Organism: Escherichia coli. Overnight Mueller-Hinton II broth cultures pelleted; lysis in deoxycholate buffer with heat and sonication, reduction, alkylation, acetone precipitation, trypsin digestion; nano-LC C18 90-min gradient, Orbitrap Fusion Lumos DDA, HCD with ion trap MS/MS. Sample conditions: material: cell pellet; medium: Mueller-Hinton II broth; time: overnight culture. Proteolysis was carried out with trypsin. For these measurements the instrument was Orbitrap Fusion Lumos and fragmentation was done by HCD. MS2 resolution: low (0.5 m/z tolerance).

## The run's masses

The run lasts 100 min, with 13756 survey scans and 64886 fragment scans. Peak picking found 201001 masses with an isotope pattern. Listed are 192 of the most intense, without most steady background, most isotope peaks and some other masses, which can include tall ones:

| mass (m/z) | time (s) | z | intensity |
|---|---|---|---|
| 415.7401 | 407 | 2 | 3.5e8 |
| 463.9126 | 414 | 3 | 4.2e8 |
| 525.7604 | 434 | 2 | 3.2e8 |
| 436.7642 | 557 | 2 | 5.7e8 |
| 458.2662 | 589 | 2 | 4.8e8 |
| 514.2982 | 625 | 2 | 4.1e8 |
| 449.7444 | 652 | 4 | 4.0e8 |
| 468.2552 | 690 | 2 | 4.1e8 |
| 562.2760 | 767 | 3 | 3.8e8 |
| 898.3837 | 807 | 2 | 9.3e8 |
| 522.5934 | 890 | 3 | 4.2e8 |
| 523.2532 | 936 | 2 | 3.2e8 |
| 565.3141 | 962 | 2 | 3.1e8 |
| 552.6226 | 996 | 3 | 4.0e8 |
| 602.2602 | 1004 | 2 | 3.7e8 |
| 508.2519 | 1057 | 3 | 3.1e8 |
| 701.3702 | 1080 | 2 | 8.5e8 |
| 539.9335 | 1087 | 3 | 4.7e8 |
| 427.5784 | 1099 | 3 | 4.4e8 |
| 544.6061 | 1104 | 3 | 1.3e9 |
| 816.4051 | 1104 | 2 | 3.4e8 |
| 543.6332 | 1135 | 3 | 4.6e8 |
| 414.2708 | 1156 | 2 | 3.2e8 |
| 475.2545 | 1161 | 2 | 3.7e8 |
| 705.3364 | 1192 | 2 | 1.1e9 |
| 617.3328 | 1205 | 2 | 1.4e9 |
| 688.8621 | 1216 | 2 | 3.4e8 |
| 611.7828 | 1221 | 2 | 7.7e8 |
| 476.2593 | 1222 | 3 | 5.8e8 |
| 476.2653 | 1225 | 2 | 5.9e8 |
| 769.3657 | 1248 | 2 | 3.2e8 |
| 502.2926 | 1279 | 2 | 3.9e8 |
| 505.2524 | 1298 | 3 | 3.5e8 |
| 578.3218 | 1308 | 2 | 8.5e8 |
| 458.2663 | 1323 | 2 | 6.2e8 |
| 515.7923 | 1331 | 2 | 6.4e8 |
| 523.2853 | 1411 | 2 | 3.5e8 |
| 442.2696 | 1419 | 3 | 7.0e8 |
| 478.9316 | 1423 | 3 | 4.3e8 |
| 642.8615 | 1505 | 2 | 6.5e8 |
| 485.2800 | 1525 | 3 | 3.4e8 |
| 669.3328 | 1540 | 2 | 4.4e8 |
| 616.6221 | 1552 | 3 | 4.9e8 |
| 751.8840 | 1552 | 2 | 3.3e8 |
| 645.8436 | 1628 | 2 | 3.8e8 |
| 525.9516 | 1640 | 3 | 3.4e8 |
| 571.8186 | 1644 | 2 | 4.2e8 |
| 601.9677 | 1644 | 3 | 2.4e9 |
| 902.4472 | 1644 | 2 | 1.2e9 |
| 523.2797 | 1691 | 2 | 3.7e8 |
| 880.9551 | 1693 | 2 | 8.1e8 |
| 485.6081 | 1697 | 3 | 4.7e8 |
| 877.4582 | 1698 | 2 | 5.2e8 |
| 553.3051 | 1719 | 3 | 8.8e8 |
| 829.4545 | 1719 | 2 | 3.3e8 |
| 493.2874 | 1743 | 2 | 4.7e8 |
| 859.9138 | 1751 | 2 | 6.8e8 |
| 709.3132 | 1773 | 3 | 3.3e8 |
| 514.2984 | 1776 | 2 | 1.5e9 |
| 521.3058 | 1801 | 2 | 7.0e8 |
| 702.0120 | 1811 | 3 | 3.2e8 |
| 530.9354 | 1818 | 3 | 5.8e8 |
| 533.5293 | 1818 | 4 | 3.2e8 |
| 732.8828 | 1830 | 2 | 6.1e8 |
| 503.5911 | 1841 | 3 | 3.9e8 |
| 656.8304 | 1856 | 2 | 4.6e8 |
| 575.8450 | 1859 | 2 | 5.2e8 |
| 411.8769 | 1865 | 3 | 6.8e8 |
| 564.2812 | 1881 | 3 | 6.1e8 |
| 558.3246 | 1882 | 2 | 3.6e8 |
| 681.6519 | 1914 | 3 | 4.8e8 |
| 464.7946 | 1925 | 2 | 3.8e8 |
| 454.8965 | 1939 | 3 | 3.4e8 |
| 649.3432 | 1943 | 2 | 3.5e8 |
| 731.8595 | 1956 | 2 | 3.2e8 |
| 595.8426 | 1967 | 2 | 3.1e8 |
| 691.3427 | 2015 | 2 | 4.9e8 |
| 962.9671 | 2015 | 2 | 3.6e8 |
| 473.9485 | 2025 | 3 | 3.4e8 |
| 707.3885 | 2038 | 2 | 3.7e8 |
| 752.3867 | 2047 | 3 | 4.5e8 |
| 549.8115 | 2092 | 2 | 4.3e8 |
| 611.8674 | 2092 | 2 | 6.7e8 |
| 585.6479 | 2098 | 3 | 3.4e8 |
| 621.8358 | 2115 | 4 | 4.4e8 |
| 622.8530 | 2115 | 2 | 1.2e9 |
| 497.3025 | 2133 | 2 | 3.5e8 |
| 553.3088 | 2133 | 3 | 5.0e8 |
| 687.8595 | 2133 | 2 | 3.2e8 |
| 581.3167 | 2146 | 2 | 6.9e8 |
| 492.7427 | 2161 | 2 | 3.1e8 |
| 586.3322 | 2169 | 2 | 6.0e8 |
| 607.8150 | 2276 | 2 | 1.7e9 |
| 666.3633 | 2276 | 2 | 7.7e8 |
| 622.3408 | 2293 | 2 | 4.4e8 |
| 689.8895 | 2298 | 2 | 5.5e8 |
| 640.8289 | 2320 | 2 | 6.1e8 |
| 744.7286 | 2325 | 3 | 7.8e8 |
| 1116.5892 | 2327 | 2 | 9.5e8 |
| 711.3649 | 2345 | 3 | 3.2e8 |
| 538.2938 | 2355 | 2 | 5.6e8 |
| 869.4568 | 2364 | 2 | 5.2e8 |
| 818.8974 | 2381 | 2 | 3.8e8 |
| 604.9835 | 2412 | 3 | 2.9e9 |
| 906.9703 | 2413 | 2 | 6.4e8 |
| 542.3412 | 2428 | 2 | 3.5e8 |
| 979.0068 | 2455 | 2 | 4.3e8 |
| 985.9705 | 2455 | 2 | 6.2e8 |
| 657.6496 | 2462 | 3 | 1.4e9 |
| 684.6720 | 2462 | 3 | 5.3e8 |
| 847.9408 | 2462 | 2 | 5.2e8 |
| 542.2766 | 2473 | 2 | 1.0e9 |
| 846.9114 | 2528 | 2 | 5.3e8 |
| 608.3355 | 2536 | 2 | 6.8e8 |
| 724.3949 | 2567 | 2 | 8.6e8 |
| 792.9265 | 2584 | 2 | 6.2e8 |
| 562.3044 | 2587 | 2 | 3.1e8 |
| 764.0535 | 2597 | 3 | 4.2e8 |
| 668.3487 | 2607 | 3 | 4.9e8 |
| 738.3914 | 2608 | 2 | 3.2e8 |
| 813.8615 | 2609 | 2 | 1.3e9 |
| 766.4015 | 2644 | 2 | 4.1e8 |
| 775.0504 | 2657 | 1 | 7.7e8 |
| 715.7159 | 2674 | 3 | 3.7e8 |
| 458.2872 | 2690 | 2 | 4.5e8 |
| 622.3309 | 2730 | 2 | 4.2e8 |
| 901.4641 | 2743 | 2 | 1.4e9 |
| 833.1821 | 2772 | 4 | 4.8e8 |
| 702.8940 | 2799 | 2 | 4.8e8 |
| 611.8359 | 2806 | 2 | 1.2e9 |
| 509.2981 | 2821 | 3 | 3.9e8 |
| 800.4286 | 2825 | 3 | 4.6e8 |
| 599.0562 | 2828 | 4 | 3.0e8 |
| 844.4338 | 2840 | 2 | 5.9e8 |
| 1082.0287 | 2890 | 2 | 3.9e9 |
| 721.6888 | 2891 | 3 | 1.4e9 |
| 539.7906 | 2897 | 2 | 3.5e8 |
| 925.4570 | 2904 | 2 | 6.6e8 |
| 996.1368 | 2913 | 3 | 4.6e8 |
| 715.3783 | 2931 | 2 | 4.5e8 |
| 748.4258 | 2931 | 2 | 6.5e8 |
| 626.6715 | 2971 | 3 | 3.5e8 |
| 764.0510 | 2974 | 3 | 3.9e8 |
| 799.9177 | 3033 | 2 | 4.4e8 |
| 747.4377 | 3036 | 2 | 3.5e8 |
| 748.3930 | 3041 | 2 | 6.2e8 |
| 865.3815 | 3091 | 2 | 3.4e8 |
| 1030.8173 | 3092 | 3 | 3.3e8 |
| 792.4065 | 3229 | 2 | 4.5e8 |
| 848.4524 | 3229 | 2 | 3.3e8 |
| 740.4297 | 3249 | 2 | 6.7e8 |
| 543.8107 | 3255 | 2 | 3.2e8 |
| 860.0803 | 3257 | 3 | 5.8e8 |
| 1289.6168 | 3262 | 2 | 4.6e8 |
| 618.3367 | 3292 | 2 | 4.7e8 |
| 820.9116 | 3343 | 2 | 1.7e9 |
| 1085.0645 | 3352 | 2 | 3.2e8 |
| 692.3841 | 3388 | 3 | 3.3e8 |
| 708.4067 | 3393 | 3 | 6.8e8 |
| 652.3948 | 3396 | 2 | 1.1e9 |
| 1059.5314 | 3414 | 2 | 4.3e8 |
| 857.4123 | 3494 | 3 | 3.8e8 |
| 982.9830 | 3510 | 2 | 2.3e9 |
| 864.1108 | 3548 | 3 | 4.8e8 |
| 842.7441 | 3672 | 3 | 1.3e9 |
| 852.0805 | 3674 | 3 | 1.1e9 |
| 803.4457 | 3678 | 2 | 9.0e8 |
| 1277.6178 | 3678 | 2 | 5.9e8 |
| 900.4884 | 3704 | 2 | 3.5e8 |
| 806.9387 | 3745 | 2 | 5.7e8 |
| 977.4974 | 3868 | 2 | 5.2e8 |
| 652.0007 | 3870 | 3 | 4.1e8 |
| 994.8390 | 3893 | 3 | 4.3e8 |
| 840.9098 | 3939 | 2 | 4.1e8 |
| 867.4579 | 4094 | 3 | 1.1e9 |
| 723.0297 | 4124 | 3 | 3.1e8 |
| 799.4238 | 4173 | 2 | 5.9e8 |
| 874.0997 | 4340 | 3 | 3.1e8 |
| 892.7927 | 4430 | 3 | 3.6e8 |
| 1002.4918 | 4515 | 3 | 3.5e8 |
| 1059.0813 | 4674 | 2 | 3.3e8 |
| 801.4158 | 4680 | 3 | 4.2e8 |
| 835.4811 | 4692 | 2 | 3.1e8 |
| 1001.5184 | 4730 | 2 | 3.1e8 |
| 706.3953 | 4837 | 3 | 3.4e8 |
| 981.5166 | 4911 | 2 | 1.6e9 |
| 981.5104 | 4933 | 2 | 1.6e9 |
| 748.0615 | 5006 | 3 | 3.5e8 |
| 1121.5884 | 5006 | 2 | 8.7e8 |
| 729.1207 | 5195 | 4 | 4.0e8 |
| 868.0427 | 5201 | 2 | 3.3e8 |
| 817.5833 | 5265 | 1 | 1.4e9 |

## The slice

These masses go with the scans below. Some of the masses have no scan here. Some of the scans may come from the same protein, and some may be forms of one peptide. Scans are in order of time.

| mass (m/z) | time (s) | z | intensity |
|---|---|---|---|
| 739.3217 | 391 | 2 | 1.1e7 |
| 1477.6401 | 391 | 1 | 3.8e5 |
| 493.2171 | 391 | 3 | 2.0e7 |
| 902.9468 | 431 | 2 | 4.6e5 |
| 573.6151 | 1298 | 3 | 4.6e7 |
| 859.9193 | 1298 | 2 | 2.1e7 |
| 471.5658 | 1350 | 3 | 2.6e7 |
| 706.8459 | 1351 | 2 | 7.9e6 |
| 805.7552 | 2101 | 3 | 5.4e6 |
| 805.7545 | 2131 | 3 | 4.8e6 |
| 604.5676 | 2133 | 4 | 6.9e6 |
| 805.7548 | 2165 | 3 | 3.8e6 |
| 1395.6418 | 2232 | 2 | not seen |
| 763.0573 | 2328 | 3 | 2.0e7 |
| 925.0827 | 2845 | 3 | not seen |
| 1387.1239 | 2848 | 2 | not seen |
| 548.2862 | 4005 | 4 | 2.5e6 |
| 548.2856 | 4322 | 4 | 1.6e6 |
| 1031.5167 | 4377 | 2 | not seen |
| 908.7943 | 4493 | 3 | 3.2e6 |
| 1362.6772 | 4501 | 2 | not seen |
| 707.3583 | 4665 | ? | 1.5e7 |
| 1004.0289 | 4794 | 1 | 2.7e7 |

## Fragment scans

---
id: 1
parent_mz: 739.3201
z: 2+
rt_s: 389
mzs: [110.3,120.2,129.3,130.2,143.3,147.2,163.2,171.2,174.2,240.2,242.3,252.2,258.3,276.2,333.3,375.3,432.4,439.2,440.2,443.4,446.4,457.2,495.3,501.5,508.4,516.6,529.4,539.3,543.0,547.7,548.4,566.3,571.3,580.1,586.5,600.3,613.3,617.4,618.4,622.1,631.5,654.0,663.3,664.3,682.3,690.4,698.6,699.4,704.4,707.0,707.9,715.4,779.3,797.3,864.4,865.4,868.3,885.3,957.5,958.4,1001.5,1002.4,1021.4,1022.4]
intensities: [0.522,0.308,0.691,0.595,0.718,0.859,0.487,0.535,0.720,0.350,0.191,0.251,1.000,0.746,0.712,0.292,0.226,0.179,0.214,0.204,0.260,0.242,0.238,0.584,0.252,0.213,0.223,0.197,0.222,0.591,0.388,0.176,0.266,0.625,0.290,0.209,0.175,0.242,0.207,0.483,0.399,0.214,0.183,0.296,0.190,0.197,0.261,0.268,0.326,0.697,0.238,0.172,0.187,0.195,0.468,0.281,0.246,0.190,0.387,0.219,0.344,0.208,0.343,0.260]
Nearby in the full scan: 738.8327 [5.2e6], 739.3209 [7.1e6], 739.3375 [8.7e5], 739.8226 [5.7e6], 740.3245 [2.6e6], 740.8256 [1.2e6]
Ranking: {"W(kyn)EHNQDAM(ox)AVEK": 0.90}
Protein: Transaldolase A (talA, P0A869)
Ions assigned:
H immonium 110.3
y1-H2O+ 129.3
y1+ 147.2
a1+ 163.2
y2+ 276.2
y3+ 375.3
b3-H2O+ 439.2
b7++ 443.4
y4+ 446.4
b3+ 457.2
b4+ 571.3
y10++ 580.1
y6+ 664.3
b5-NH3+ 682.3
b5+ 699.4
y7+ 779.3
b6-NH3+ 797.3
b7-NH3+ 868.3
b7+ 885.3
y9+ 1021.4
y9+ isotope 1022.4

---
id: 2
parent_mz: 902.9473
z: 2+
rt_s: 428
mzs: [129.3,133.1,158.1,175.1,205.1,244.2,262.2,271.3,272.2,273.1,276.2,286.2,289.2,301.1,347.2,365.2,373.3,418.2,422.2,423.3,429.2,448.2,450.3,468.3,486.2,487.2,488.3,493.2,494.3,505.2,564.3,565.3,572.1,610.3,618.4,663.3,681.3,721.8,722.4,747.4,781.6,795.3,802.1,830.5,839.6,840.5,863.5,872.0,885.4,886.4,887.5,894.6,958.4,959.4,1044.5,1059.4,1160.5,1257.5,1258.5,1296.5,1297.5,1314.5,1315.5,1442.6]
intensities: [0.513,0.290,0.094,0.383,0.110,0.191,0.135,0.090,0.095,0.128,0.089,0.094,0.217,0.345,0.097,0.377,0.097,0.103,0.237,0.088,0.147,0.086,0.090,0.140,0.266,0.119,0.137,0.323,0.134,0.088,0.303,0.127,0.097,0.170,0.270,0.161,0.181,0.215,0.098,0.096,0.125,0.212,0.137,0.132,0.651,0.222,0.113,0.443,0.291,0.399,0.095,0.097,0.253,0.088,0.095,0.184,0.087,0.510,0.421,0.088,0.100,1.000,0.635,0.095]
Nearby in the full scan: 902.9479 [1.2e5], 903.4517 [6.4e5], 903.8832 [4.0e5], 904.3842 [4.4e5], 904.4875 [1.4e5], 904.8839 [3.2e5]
Ranking: {"KN(deam)GKTQEQQVVAAC(cam)DK": 0.70}
Protein: Transaldolase A (talA, P0A869), if the peptide is right
Ions assigned:
y1-H2O+ 129.3
b2+ 244.2
y2+ 262.2
a3+ 273.1
b3+ 301.1
y3+ 422.2
y3+ isotope 423.3
b4+ 429.2
y4+ 493.2
y4+ isotope 494.3
y5+ 564.3
y5+ isotope 565.3
y6+ 663.3
y14++ 781.6

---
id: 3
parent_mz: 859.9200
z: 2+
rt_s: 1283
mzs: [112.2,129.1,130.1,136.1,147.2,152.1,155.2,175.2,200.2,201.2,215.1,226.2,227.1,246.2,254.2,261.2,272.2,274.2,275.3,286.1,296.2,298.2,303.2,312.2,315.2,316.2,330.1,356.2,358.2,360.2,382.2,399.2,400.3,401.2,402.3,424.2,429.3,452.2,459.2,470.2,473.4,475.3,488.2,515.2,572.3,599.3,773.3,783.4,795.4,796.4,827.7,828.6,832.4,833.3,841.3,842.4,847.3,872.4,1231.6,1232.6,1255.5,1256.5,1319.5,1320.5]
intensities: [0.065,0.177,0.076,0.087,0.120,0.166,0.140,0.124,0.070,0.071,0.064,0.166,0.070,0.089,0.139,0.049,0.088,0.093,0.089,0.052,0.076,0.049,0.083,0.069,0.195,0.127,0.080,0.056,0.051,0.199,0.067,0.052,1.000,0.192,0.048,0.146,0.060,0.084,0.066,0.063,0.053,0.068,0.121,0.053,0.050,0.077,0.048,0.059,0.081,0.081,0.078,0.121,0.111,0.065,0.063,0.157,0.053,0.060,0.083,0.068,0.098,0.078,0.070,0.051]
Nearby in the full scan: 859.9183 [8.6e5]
Ranking: {"KPM(ox)DPYVVEEDPGVK": 0.99}
Protein: Transaldolase A (talA, P0A869)
Ions assigned:
y1-H2O+ 129.1
Y immonium 136.1
y1+ 147.2
b2+ 226.2
y2+ 246.2
y3-NH3+ 286.1
y3+ 303.2
b3-NH3+ 356.2
y4-H2O+ 382.2
y4+ 400.3
y4+ isotope 401.2
b7++ 424.2
b4-H2O+ 470.2
b4+ 488.2
y5+ 515.2
y7+ 773.3
b7+ 847.3
y8+ 872.4
y11+ 1231.6
y11+ isotope 1232.6
b11+ 1319.5
b11+ isotope 1320.5

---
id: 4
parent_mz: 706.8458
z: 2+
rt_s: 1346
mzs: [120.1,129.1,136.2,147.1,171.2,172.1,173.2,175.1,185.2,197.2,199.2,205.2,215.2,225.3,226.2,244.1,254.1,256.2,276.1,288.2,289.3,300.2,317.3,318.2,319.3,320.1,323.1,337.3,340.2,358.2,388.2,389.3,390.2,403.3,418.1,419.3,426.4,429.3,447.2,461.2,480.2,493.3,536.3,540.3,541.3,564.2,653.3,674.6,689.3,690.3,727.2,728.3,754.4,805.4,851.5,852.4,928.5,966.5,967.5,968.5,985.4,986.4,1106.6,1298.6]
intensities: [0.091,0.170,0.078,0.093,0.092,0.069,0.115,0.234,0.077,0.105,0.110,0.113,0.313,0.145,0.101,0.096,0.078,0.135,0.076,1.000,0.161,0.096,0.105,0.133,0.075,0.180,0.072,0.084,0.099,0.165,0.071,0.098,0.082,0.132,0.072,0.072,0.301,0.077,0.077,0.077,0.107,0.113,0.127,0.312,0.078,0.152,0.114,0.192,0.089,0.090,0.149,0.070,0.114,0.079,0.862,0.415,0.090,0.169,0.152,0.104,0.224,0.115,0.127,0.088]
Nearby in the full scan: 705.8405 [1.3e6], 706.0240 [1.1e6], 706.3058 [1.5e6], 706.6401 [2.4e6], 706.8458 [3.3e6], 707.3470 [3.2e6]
Ranking: {"ELGM(ox)DPTIHDIR": 0.99}
Protein: Glycine--tRNA ligase alpha subunit (glyQ, P67026)
Ions assigned:
y1+ 175.1
a2+ 215.2
b2-H2O+ 225.3
y2+ 288.2
b3+ 300.2
y3+ 403.3
y7++ 426.4
b4-H2O+ 429.3
b4+ 447.2
y4+ 540.3
y4+ isotope 541.3
y5+ 653.3
y6+ 754.4
y7+ 851.5
y7+ isotope 852.4
y8+ 966.5

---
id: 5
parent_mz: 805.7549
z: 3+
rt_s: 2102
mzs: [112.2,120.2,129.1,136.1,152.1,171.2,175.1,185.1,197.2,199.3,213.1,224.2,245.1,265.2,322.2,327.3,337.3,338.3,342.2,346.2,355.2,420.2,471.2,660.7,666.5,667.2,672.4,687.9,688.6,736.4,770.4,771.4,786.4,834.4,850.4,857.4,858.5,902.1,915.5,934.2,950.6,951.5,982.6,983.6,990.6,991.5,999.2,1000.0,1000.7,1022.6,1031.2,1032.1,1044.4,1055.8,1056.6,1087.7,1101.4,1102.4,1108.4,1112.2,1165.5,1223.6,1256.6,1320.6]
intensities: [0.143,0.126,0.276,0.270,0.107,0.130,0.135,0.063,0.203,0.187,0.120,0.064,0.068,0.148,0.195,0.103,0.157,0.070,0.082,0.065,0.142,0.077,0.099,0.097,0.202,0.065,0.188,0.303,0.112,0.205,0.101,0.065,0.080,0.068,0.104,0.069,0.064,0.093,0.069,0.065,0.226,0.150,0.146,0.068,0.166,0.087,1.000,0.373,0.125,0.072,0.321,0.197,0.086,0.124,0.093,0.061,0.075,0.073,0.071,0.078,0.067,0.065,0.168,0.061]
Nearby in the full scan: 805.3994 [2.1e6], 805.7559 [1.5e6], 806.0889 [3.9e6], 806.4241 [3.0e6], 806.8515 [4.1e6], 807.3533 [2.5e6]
Ranking: {"KLIPPSQTFPRPAPM(ox)SEAEFR": 0.90}
Protein: Transaldolase A (talA, P0A869)
Ions assigned:
F immonium 120.2
y1+ 175.1
b2-H2O+ 224.2
y2+ 322.2
a3+ 327.3
b3-H2O+ 337.3
b3+ 355.2
y18+++ 687.9
y16++ 934.2
y17++ or y8+ 982.6
y18++ 1031.2
y19++ 1087.7
b20-H2O++ 1112.2

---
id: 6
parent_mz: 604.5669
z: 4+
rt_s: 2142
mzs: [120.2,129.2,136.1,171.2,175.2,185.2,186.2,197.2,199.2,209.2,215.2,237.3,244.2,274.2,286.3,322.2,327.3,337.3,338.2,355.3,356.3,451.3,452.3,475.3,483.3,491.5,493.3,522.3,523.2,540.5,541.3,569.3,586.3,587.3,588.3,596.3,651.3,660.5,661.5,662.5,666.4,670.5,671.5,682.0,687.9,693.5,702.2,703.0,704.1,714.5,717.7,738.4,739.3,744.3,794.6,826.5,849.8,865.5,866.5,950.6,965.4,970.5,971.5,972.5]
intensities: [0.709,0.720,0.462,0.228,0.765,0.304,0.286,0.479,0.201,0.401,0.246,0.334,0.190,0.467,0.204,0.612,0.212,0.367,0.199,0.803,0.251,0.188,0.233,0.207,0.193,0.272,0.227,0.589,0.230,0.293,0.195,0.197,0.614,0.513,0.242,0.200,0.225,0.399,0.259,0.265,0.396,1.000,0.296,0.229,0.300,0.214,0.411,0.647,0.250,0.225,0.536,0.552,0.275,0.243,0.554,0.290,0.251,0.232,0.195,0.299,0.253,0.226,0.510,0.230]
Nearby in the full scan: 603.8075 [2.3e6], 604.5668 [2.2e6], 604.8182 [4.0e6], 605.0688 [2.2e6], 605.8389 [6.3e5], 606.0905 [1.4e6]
The same neutral mass as scan 5, in a different charge state. Shared peaks include scan 5's b3+, y1+, y2+ and y18+++.
Ranking: {"KLIPPSQTFPRPAPM(ox)SEAEFR": 0.99}
Protein: Transaldolase A (talA, P0A869)
Ions assigned:
F immonium 120.2
y1+ 175.2
y2+ 322.2
a3+ 327.3
b3-H2O+ 337.3
b3+ 355.3
b3+ isotope 356.3
y3+ 451.3
b4+ 452.3
y4+ 522.3
y4+ isotope 523.2
y5+ 651.3
b12++ 682.0
y18+++ 687.9
y12++ 702.2
b13++ 717.7
y6+ 738.4
y6+ isotope 739.3
y14++ 826.5
b8+ 865.5
y8-NH3+ 965.4

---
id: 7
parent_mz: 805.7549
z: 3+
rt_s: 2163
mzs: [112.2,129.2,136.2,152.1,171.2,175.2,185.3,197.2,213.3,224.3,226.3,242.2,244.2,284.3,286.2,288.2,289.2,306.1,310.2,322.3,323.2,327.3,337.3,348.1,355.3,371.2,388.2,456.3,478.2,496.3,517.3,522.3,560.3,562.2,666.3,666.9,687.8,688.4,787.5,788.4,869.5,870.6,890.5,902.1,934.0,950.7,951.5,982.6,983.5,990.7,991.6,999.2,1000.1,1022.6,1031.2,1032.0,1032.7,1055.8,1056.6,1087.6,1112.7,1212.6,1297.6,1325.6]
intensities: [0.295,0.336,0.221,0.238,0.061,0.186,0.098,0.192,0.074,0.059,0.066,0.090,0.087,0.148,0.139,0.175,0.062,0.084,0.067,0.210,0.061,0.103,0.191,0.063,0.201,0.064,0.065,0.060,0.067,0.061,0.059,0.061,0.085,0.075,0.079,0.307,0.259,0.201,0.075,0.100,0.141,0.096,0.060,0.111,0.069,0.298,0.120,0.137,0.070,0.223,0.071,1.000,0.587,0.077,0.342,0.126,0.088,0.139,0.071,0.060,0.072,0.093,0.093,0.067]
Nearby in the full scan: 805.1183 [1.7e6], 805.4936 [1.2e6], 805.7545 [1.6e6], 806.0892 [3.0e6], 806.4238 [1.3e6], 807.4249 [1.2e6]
Same precursor as scan 5. Recurring here: scan 5's b3+, y1+, y2+, y16++, y18++, y18+++ and y19++.
Ranking: {"KLIPPSQTFPRPAPM(ox)SEAEFR": 0.90}
Protein: Transaldolase A (talA, P0A869)
Ions assigned:
y1+ 175.2
b2-H2O+ 224.3
y3++ 226.3
b2+ 242.2
y2+ 322.3
a3+ 327.3
b3-H2O+ 337.3
b3+ 355.3
y4+ 522.3
b15+++ 560.3
y18+++ 687.8
y15++ 890.5
y16++ 934.0
y17++ or y8+ 982.6
y18++ 1031.2
y19++ 1087.6

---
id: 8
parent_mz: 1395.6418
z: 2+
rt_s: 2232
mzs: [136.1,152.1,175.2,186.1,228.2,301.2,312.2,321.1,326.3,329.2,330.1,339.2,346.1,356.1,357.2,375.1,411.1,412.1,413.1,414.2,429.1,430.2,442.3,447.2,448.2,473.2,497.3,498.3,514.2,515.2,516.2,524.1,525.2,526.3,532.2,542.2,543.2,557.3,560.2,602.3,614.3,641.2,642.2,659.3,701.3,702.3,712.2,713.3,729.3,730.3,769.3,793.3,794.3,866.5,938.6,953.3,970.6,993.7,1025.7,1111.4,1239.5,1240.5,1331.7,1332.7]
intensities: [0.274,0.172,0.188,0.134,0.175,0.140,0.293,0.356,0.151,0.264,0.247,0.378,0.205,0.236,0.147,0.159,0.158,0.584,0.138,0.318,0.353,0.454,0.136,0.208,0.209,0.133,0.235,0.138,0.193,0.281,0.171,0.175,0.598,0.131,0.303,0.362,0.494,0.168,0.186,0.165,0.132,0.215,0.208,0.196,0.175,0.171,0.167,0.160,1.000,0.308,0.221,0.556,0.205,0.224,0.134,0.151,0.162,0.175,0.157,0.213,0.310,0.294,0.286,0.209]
Ranking: {"QGC(cam)TIVQPLDM(ox)EVGAGTSHPM(ox)TC(cam)LR": 0.90}
Protein: Glycine--tRNA ligase alpha subunit (glyQ, P67026)
Ions assigned:
y1+ 175.2
b2+ 186.1
b3-NH3+ 329.2
b3+ 346.1
b4-H2O+ 429.1
b4-NH3+ or y3-H2O+ 430.2
b4+ 447.2
y3+ 448.2
a5+ or y4-NH3+ 532.2
b5-H2O+ 542.2
b5-NH3+ 543.2
b5+ 560.2
b6-H2O+ 641.2
b6+ 659.3
b7-H2O+ 769.3
y6+ 793.3
y6+ isotope 794.3
b8-H2O+ 866.5
y24++ 1331.7

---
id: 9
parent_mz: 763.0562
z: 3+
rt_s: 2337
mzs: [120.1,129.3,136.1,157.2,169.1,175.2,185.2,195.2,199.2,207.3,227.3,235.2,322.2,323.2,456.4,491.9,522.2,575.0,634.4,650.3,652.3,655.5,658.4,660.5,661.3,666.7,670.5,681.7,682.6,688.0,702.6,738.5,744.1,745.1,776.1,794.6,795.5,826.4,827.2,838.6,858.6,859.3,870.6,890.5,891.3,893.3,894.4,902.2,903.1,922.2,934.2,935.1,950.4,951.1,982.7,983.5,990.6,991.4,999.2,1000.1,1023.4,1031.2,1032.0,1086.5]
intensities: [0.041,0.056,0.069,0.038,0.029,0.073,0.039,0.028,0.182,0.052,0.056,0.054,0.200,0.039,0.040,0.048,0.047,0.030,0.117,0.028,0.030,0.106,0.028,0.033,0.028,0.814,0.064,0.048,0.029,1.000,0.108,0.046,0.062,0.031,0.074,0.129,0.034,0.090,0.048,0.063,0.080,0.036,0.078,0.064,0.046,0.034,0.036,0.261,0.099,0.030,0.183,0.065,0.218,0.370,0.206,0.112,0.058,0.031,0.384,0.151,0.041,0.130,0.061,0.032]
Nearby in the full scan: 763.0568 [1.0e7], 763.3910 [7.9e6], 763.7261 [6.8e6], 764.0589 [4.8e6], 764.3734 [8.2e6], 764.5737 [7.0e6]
Against scan 6, the neutral mass is about 128.09 Da lighter. Shared peaks include that scan's y1+, y2+, y4+, y6+, y12++, y14++ and y18+++. Shifted by that mass: scan 6's b3+ to 227.3 (b2+ here).
Ranking: {"LIPPSQTFPRPAPM(ox)SEAEFR": 0.99}
Protein: Transaldolase A (talA, P0A869)
Ions assigned:
F immonium 120.1
y1-H2O+ 157.2
y1+ 175.2
a2+ 199.2
b2+ 227.3
y2+ 322.2
y4+ 522.2
y5-NH3+ 634.4
y17+++ 655.5
y18+++ 688.0
y12++ 702.6
y6+ 738.5
y14++ 826.4
y15++ 890.5
y16++ 934.2
y17++ or y8+ 982.7
y18++ 1031.2

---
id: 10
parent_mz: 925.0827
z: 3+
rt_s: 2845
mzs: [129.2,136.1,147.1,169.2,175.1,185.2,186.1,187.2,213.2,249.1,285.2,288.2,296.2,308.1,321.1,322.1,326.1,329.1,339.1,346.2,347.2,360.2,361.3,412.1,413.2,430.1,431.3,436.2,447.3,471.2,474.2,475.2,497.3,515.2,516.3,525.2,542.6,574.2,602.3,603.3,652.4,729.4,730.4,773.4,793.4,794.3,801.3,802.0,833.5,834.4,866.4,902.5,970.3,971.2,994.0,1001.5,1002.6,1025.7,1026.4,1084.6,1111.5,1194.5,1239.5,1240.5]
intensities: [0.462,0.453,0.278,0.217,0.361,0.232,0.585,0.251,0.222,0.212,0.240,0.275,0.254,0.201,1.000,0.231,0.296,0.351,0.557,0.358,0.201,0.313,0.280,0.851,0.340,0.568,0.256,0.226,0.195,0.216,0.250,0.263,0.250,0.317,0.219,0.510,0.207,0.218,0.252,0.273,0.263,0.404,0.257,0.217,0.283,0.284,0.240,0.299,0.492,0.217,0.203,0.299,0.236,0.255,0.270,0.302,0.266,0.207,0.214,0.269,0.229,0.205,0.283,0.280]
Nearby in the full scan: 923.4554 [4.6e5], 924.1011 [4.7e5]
Relative to scan 8, this peptide measures about 17.04 Da lighter. Recurring here: scan 8's y1+ and y6+. Shifted by that mass: that scan's b2+ to 169.2, b3+ to 329.1, b4+ to 430.1.
Ranking: {"(pyro)-QGC(cam)TIVQPLDM(ox)EVGAGTSHPM(ox)TC(cam)LR": 0.90}
Protein: Glycine--tRNA ligase alpha subunit (glyQ, P67026)
Ions assigned:
b2+ 169.2
y1+ 175.1
y2+ 288.2
b3+ 329.1
b4-H2O+ 412.1
b4+ 430.1
b5-H2O+ 525.2
y12++ 652.4
y6+ 793.4

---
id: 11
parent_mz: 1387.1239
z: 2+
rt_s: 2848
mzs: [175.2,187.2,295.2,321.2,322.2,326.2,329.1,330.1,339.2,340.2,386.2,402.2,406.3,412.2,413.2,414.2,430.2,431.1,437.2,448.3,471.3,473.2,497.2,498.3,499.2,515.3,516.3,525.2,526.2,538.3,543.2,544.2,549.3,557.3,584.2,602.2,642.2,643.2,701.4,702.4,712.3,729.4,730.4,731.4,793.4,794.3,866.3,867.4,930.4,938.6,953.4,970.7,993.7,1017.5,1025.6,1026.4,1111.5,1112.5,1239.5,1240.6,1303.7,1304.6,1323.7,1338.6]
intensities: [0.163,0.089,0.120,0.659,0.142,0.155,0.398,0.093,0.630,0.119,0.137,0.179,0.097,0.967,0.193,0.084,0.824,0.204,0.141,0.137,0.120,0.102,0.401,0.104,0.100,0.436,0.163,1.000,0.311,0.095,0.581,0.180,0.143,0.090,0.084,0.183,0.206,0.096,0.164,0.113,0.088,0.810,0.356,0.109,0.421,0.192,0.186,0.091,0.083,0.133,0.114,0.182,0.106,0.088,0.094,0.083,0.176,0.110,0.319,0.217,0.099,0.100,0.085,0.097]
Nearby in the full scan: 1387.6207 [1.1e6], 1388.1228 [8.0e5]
The same neutral mass as scan 10, in a different charge state and at about the same time. Shared peaks include scan 10's b3+, b4+, y1+ and y6+.
Ranking: {"(pyro)-QGC(cam)TIVQPLDM(ox)EVGAGTSHPM(ox)TC(cam)LR": 0.99}
Protein: Glycine--tRNA ligase alpha subunit (glyQ, P67026)
Ions assigned:
y1+ 175.2
b3+ 329.1
a4+ 402.2
b4-H2O+ 412.2
b4+ 430.2
b4+ isotope 431.1
y3+ 448.3
a5+ 515.3
b5-H2O+ 525.2
b5-H2O+ isotope 526.2
b5+ 543.2
b5+ isotope 544.2
y4+ 549.3
b6+ 642.2
b6+ isotope 643.2
y6+ 793.4
y6+ isotope 794.3
b8+ 867.4
y7+ 930.4
y8+ 1017.5
y12+ 1303.7
y12+ isotope 1304.6

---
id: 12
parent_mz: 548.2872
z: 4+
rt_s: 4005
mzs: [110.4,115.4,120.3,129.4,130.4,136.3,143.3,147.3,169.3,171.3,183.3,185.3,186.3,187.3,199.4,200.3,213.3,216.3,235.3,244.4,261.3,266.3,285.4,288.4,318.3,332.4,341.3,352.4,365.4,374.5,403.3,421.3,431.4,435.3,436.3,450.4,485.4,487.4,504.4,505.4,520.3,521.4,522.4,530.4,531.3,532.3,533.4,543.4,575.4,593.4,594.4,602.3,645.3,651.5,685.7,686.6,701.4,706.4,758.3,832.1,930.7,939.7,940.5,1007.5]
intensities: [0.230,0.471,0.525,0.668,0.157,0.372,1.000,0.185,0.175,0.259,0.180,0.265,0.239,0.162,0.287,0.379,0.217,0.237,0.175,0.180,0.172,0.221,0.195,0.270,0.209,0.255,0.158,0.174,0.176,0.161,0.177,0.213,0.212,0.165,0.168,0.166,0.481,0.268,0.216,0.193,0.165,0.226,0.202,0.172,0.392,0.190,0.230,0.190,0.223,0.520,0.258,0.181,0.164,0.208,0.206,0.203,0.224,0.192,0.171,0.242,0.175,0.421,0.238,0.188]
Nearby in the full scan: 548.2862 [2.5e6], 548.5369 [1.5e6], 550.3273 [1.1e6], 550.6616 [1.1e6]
Ranking: {"AAGLSQYEHLIDDAIAW(kyn)GKK": 0.85}
Protein: Transaldolase A (talA, P0A869)
Ions assigned:
H immonium 110.4
a2+ 115.4
y1-H2O+ 129.4
Y immonium 136.3
b2+ 143.3
y1+ 147.3
b3+ 200.3
y3+ 332.4
y4-H2O+ or y9++ 504.4
y5+ 593.4
y5+ isotope 594.4
y6+ 706.4
y14++ 832.1
y16++ 939.7
y9+ 1007.5

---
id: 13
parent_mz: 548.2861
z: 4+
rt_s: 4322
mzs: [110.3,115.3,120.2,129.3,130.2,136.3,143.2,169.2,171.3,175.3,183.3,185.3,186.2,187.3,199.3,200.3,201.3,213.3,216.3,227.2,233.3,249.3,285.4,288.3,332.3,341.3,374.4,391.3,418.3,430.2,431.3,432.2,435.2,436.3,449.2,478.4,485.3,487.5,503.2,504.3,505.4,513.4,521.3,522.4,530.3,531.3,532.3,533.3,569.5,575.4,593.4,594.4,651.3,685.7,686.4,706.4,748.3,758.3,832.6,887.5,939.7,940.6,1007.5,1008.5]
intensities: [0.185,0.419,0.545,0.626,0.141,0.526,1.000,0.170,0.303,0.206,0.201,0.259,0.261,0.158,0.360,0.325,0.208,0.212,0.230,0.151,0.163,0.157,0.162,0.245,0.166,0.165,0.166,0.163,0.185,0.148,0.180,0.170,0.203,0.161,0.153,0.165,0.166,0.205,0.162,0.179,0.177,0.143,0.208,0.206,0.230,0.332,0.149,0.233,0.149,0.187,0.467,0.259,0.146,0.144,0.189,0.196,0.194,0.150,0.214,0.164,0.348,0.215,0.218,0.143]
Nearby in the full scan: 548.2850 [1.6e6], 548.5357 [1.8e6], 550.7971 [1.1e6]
Same precursor as scan 12, but 5 min later. The peaks in common include scan 12's b2+, y3+, y5+, y6+, y9+ and y16++.
Ranking: {"AAGLSQYEHLIDDAIAW(kyn)GKK": 0.90}
Protein: Transaldolase A (talA, P0A869)
Ions assigned:
H immonium 110.3
Y immonium 136.3
b2+ 143.2
y3+ 332.3
y9++ or y4-H2O+ 504.3
y4+ 522.4
y5+ 593.4
y6+ 706.4
y16++ 939.7
y9+ 1007.5
y9+ isotope 1008.5

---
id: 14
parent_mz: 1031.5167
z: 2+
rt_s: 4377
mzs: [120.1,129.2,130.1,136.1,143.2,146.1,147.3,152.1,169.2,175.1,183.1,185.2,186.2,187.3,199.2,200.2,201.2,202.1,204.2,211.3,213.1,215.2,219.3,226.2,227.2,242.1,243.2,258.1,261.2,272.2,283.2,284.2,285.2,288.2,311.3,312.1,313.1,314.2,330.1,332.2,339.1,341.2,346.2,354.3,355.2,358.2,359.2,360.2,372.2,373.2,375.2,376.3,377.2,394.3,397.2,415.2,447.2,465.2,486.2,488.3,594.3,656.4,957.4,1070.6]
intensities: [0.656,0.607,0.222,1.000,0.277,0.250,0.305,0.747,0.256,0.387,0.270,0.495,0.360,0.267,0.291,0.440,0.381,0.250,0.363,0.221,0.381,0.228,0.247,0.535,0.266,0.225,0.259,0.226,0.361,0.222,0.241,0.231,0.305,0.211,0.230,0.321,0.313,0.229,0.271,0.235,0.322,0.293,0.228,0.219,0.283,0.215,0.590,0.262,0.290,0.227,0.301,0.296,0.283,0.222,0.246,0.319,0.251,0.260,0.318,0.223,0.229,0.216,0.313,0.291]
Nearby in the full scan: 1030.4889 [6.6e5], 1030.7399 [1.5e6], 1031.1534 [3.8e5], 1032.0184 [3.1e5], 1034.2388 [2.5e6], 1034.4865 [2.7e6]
Compared with scan 13, this peptide measures about 128.10 Da lighter. Recurring here: scan 13's b2+. Moved by the same mass: that scan's y3+ to 204.2 (y2+ here), y4+ to 394.3 (y3+ here), y5+ to 465.2 (y4+ here).
Ranking: {"AAGLSQYEHLIDDAIAW(kyn)GK": 0.85}
Protein: Transaldolase A (talA, P0A869)
Ions assigned:
y1-H2O+ 129.2
Y immonium 136.1
b2+ 143.2
y1+ 147.3
b3+ 200.2
y2+ 204.2
a5+ 372.2
y3+ 394.3
y4-H2O+ 447.2
y4+ 465.2
b9+ 957.4
b10+ 1070.6

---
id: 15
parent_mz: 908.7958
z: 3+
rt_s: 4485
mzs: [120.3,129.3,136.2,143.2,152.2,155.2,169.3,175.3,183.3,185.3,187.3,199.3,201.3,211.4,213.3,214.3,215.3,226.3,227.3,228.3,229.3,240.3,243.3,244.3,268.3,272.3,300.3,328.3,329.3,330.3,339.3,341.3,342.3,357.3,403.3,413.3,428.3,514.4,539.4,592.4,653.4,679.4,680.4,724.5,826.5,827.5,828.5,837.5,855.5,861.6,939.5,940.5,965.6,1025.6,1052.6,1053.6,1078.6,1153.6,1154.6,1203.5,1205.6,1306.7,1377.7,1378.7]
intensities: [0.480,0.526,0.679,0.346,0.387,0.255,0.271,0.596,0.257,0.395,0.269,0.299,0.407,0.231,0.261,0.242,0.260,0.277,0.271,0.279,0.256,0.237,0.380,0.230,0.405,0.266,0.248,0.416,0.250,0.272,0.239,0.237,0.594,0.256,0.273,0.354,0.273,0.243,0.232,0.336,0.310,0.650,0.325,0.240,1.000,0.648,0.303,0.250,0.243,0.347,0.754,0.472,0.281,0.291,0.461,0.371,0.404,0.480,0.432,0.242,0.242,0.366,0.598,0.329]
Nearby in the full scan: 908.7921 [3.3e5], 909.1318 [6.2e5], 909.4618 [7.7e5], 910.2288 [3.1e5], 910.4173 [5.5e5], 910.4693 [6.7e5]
Ranking: {"AAEELEKEGINC(cam)NLTLLFSFAQAR": 0.99}
Protein: Transaldolase A (talA, P0A869)
Ions assigned:
F immonium 120.3
b2+ 143.2
y1+ 175.3
b3+ 272.3
y3-NH3+ 357.3
y4-NH3+ 428.3
b5+ 514.4
y5+ 592.4
y6+ 679.4
y6+ isotope 680.4
y7+ 826.5
y7+ isotope 827.5
y22+++ 861.6
y8+ 939.5
y8+ isotope 940.5
y9+ 1052.6
y9+ isotope 1053.6
y10+ 1153.6
y10+ isotope 1154.6

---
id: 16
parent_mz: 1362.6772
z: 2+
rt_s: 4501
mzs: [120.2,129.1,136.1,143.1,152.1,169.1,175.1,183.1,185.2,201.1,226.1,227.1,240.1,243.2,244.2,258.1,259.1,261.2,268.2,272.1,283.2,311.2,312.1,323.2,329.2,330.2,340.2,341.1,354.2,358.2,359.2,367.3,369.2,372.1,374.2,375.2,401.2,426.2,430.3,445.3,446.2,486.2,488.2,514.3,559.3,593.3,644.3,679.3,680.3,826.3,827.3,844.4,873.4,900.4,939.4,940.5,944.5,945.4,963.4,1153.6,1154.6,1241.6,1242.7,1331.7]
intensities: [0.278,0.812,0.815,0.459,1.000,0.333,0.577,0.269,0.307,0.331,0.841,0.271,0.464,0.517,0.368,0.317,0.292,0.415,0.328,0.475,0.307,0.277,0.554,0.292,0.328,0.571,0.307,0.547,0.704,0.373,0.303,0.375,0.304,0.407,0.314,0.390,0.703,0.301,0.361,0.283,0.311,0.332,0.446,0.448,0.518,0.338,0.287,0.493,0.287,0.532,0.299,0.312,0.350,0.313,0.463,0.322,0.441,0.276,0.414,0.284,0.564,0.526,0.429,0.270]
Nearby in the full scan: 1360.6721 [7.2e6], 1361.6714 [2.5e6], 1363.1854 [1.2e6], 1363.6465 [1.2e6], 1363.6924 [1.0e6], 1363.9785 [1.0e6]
Same neutral mass as scan 15, in a different charge state and at about the same time. Shared peaks include that scan's b2+, b3+, b5+, y1+, y6+, y7+, y8+ and y10+.
Ranking: {"AAEELEKEGINC(cam)NLTLLFSFAQAR": 0.90}
Protein: Transaldolase A (talA, P0A869)
Ions assigned:
F immonium 120.2
b2+ 143.1
y1+ 175.1
b3+ 272.1
y3+ 374.2
b4+ 401.2
y4+ 445.3
b5+ 514.3
y6+ 679.3
y6+ isotope 680.3
y7+ 826.3
y7+ isotope 827.3
b8+ 900.4
y8+ 939.4
y8+ isotope 940.5
y10+ 1153.6

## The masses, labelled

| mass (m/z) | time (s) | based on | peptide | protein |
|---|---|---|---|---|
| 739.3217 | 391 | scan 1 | W(kyn)EHNQDAM(ox)AVEK | talA |
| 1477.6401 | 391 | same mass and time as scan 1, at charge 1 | W(kyn)EHNQDAM(ox)AVEK | talA |
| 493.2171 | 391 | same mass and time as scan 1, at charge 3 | W(kyn)EHNQDAM(ox)AVEK | talA |
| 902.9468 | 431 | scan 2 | KN(deam)GKTQEQQVVAAC(cam)DK (uncertain) | talA, if the peptide is right |
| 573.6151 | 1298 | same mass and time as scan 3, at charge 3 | KPM(ox)DPYVVEEDPGVK | talA |
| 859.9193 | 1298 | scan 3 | KPM(ox)DPYVVEEDPGVK | talA |
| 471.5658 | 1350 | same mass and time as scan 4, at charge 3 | ELGM(ox)DPTIHDIR | glyQ |
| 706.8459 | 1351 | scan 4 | ELGM(ox)DPTIHDIR | glyQ |
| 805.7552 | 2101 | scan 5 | KLIPPSQTFPRPAPM(ox)SEAEFR | talA |
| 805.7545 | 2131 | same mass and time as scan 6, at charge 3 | KLIPPSQTFPRPAPM(ox)SEAEFR | talA |
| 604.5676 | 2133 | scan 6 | KLIPPSQTFPRPAPM(ox)SEAEFR | talA |
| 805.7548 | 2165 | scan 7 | KLIPPSQTFPRPAPM(ox)SEAEFR | talA |
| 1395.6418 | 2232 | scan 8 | QGC(cam)TIVQPLDM(ox)EVGAGTSHPM(ox)TC(cam)LR | glyQ |
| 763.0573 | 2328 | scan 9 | LIPPSQTFPRPAPM(ox)SEAEFR | talA |
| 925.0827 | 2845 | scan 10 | (pyro)-QGC(cam)TIVQPLDM(ox)EVGAGTSHPM(ox)TC(cam)LR | glyQ |
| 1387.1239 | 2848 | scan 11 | (pyro)-QGC(cam)TIVQPLDM(ox)EVGAGTSHPM(ox)TC(cam)LR | glyQ |
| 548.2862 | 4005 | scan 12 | AAGLSQYEHLIDDAIAW(kyn)GKK | talA |
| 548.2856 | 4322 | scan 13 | AAGLSQYEHLIDDAIAW(kyn)GKK | talA |
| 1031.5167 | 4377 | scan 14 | AAGLSQYEHLIDDAIAW(kyn)GK | talA |
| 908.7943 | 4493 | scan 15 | AAEELEKEGINC(cam)NLTLLFSFAQAR | talA |
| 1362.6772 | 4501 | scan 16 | AAEELEKEGINC(cam)NLTLLFSFAQAR | talA |
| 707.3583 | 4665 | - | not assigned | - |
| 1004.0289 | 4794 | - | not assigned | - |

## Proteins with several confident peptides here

- Scans 1, 3, 5, 6, 7, 9, 12, 13, 14, 15 and 16: 7 peptides of Transaldolase A (talA, P0A869). These scans cover residues 41-60, 141-164, 189-203 and 261-293 of its 316 residues. Scan 2 may belong here too.
- Scans 4, 8, 10 and 11: 2 peptides of Glycine--tRNA ligase alpha subunit (glyQ, P67026). These scans cover residues 23-47 and 104-115 of its 303 residues.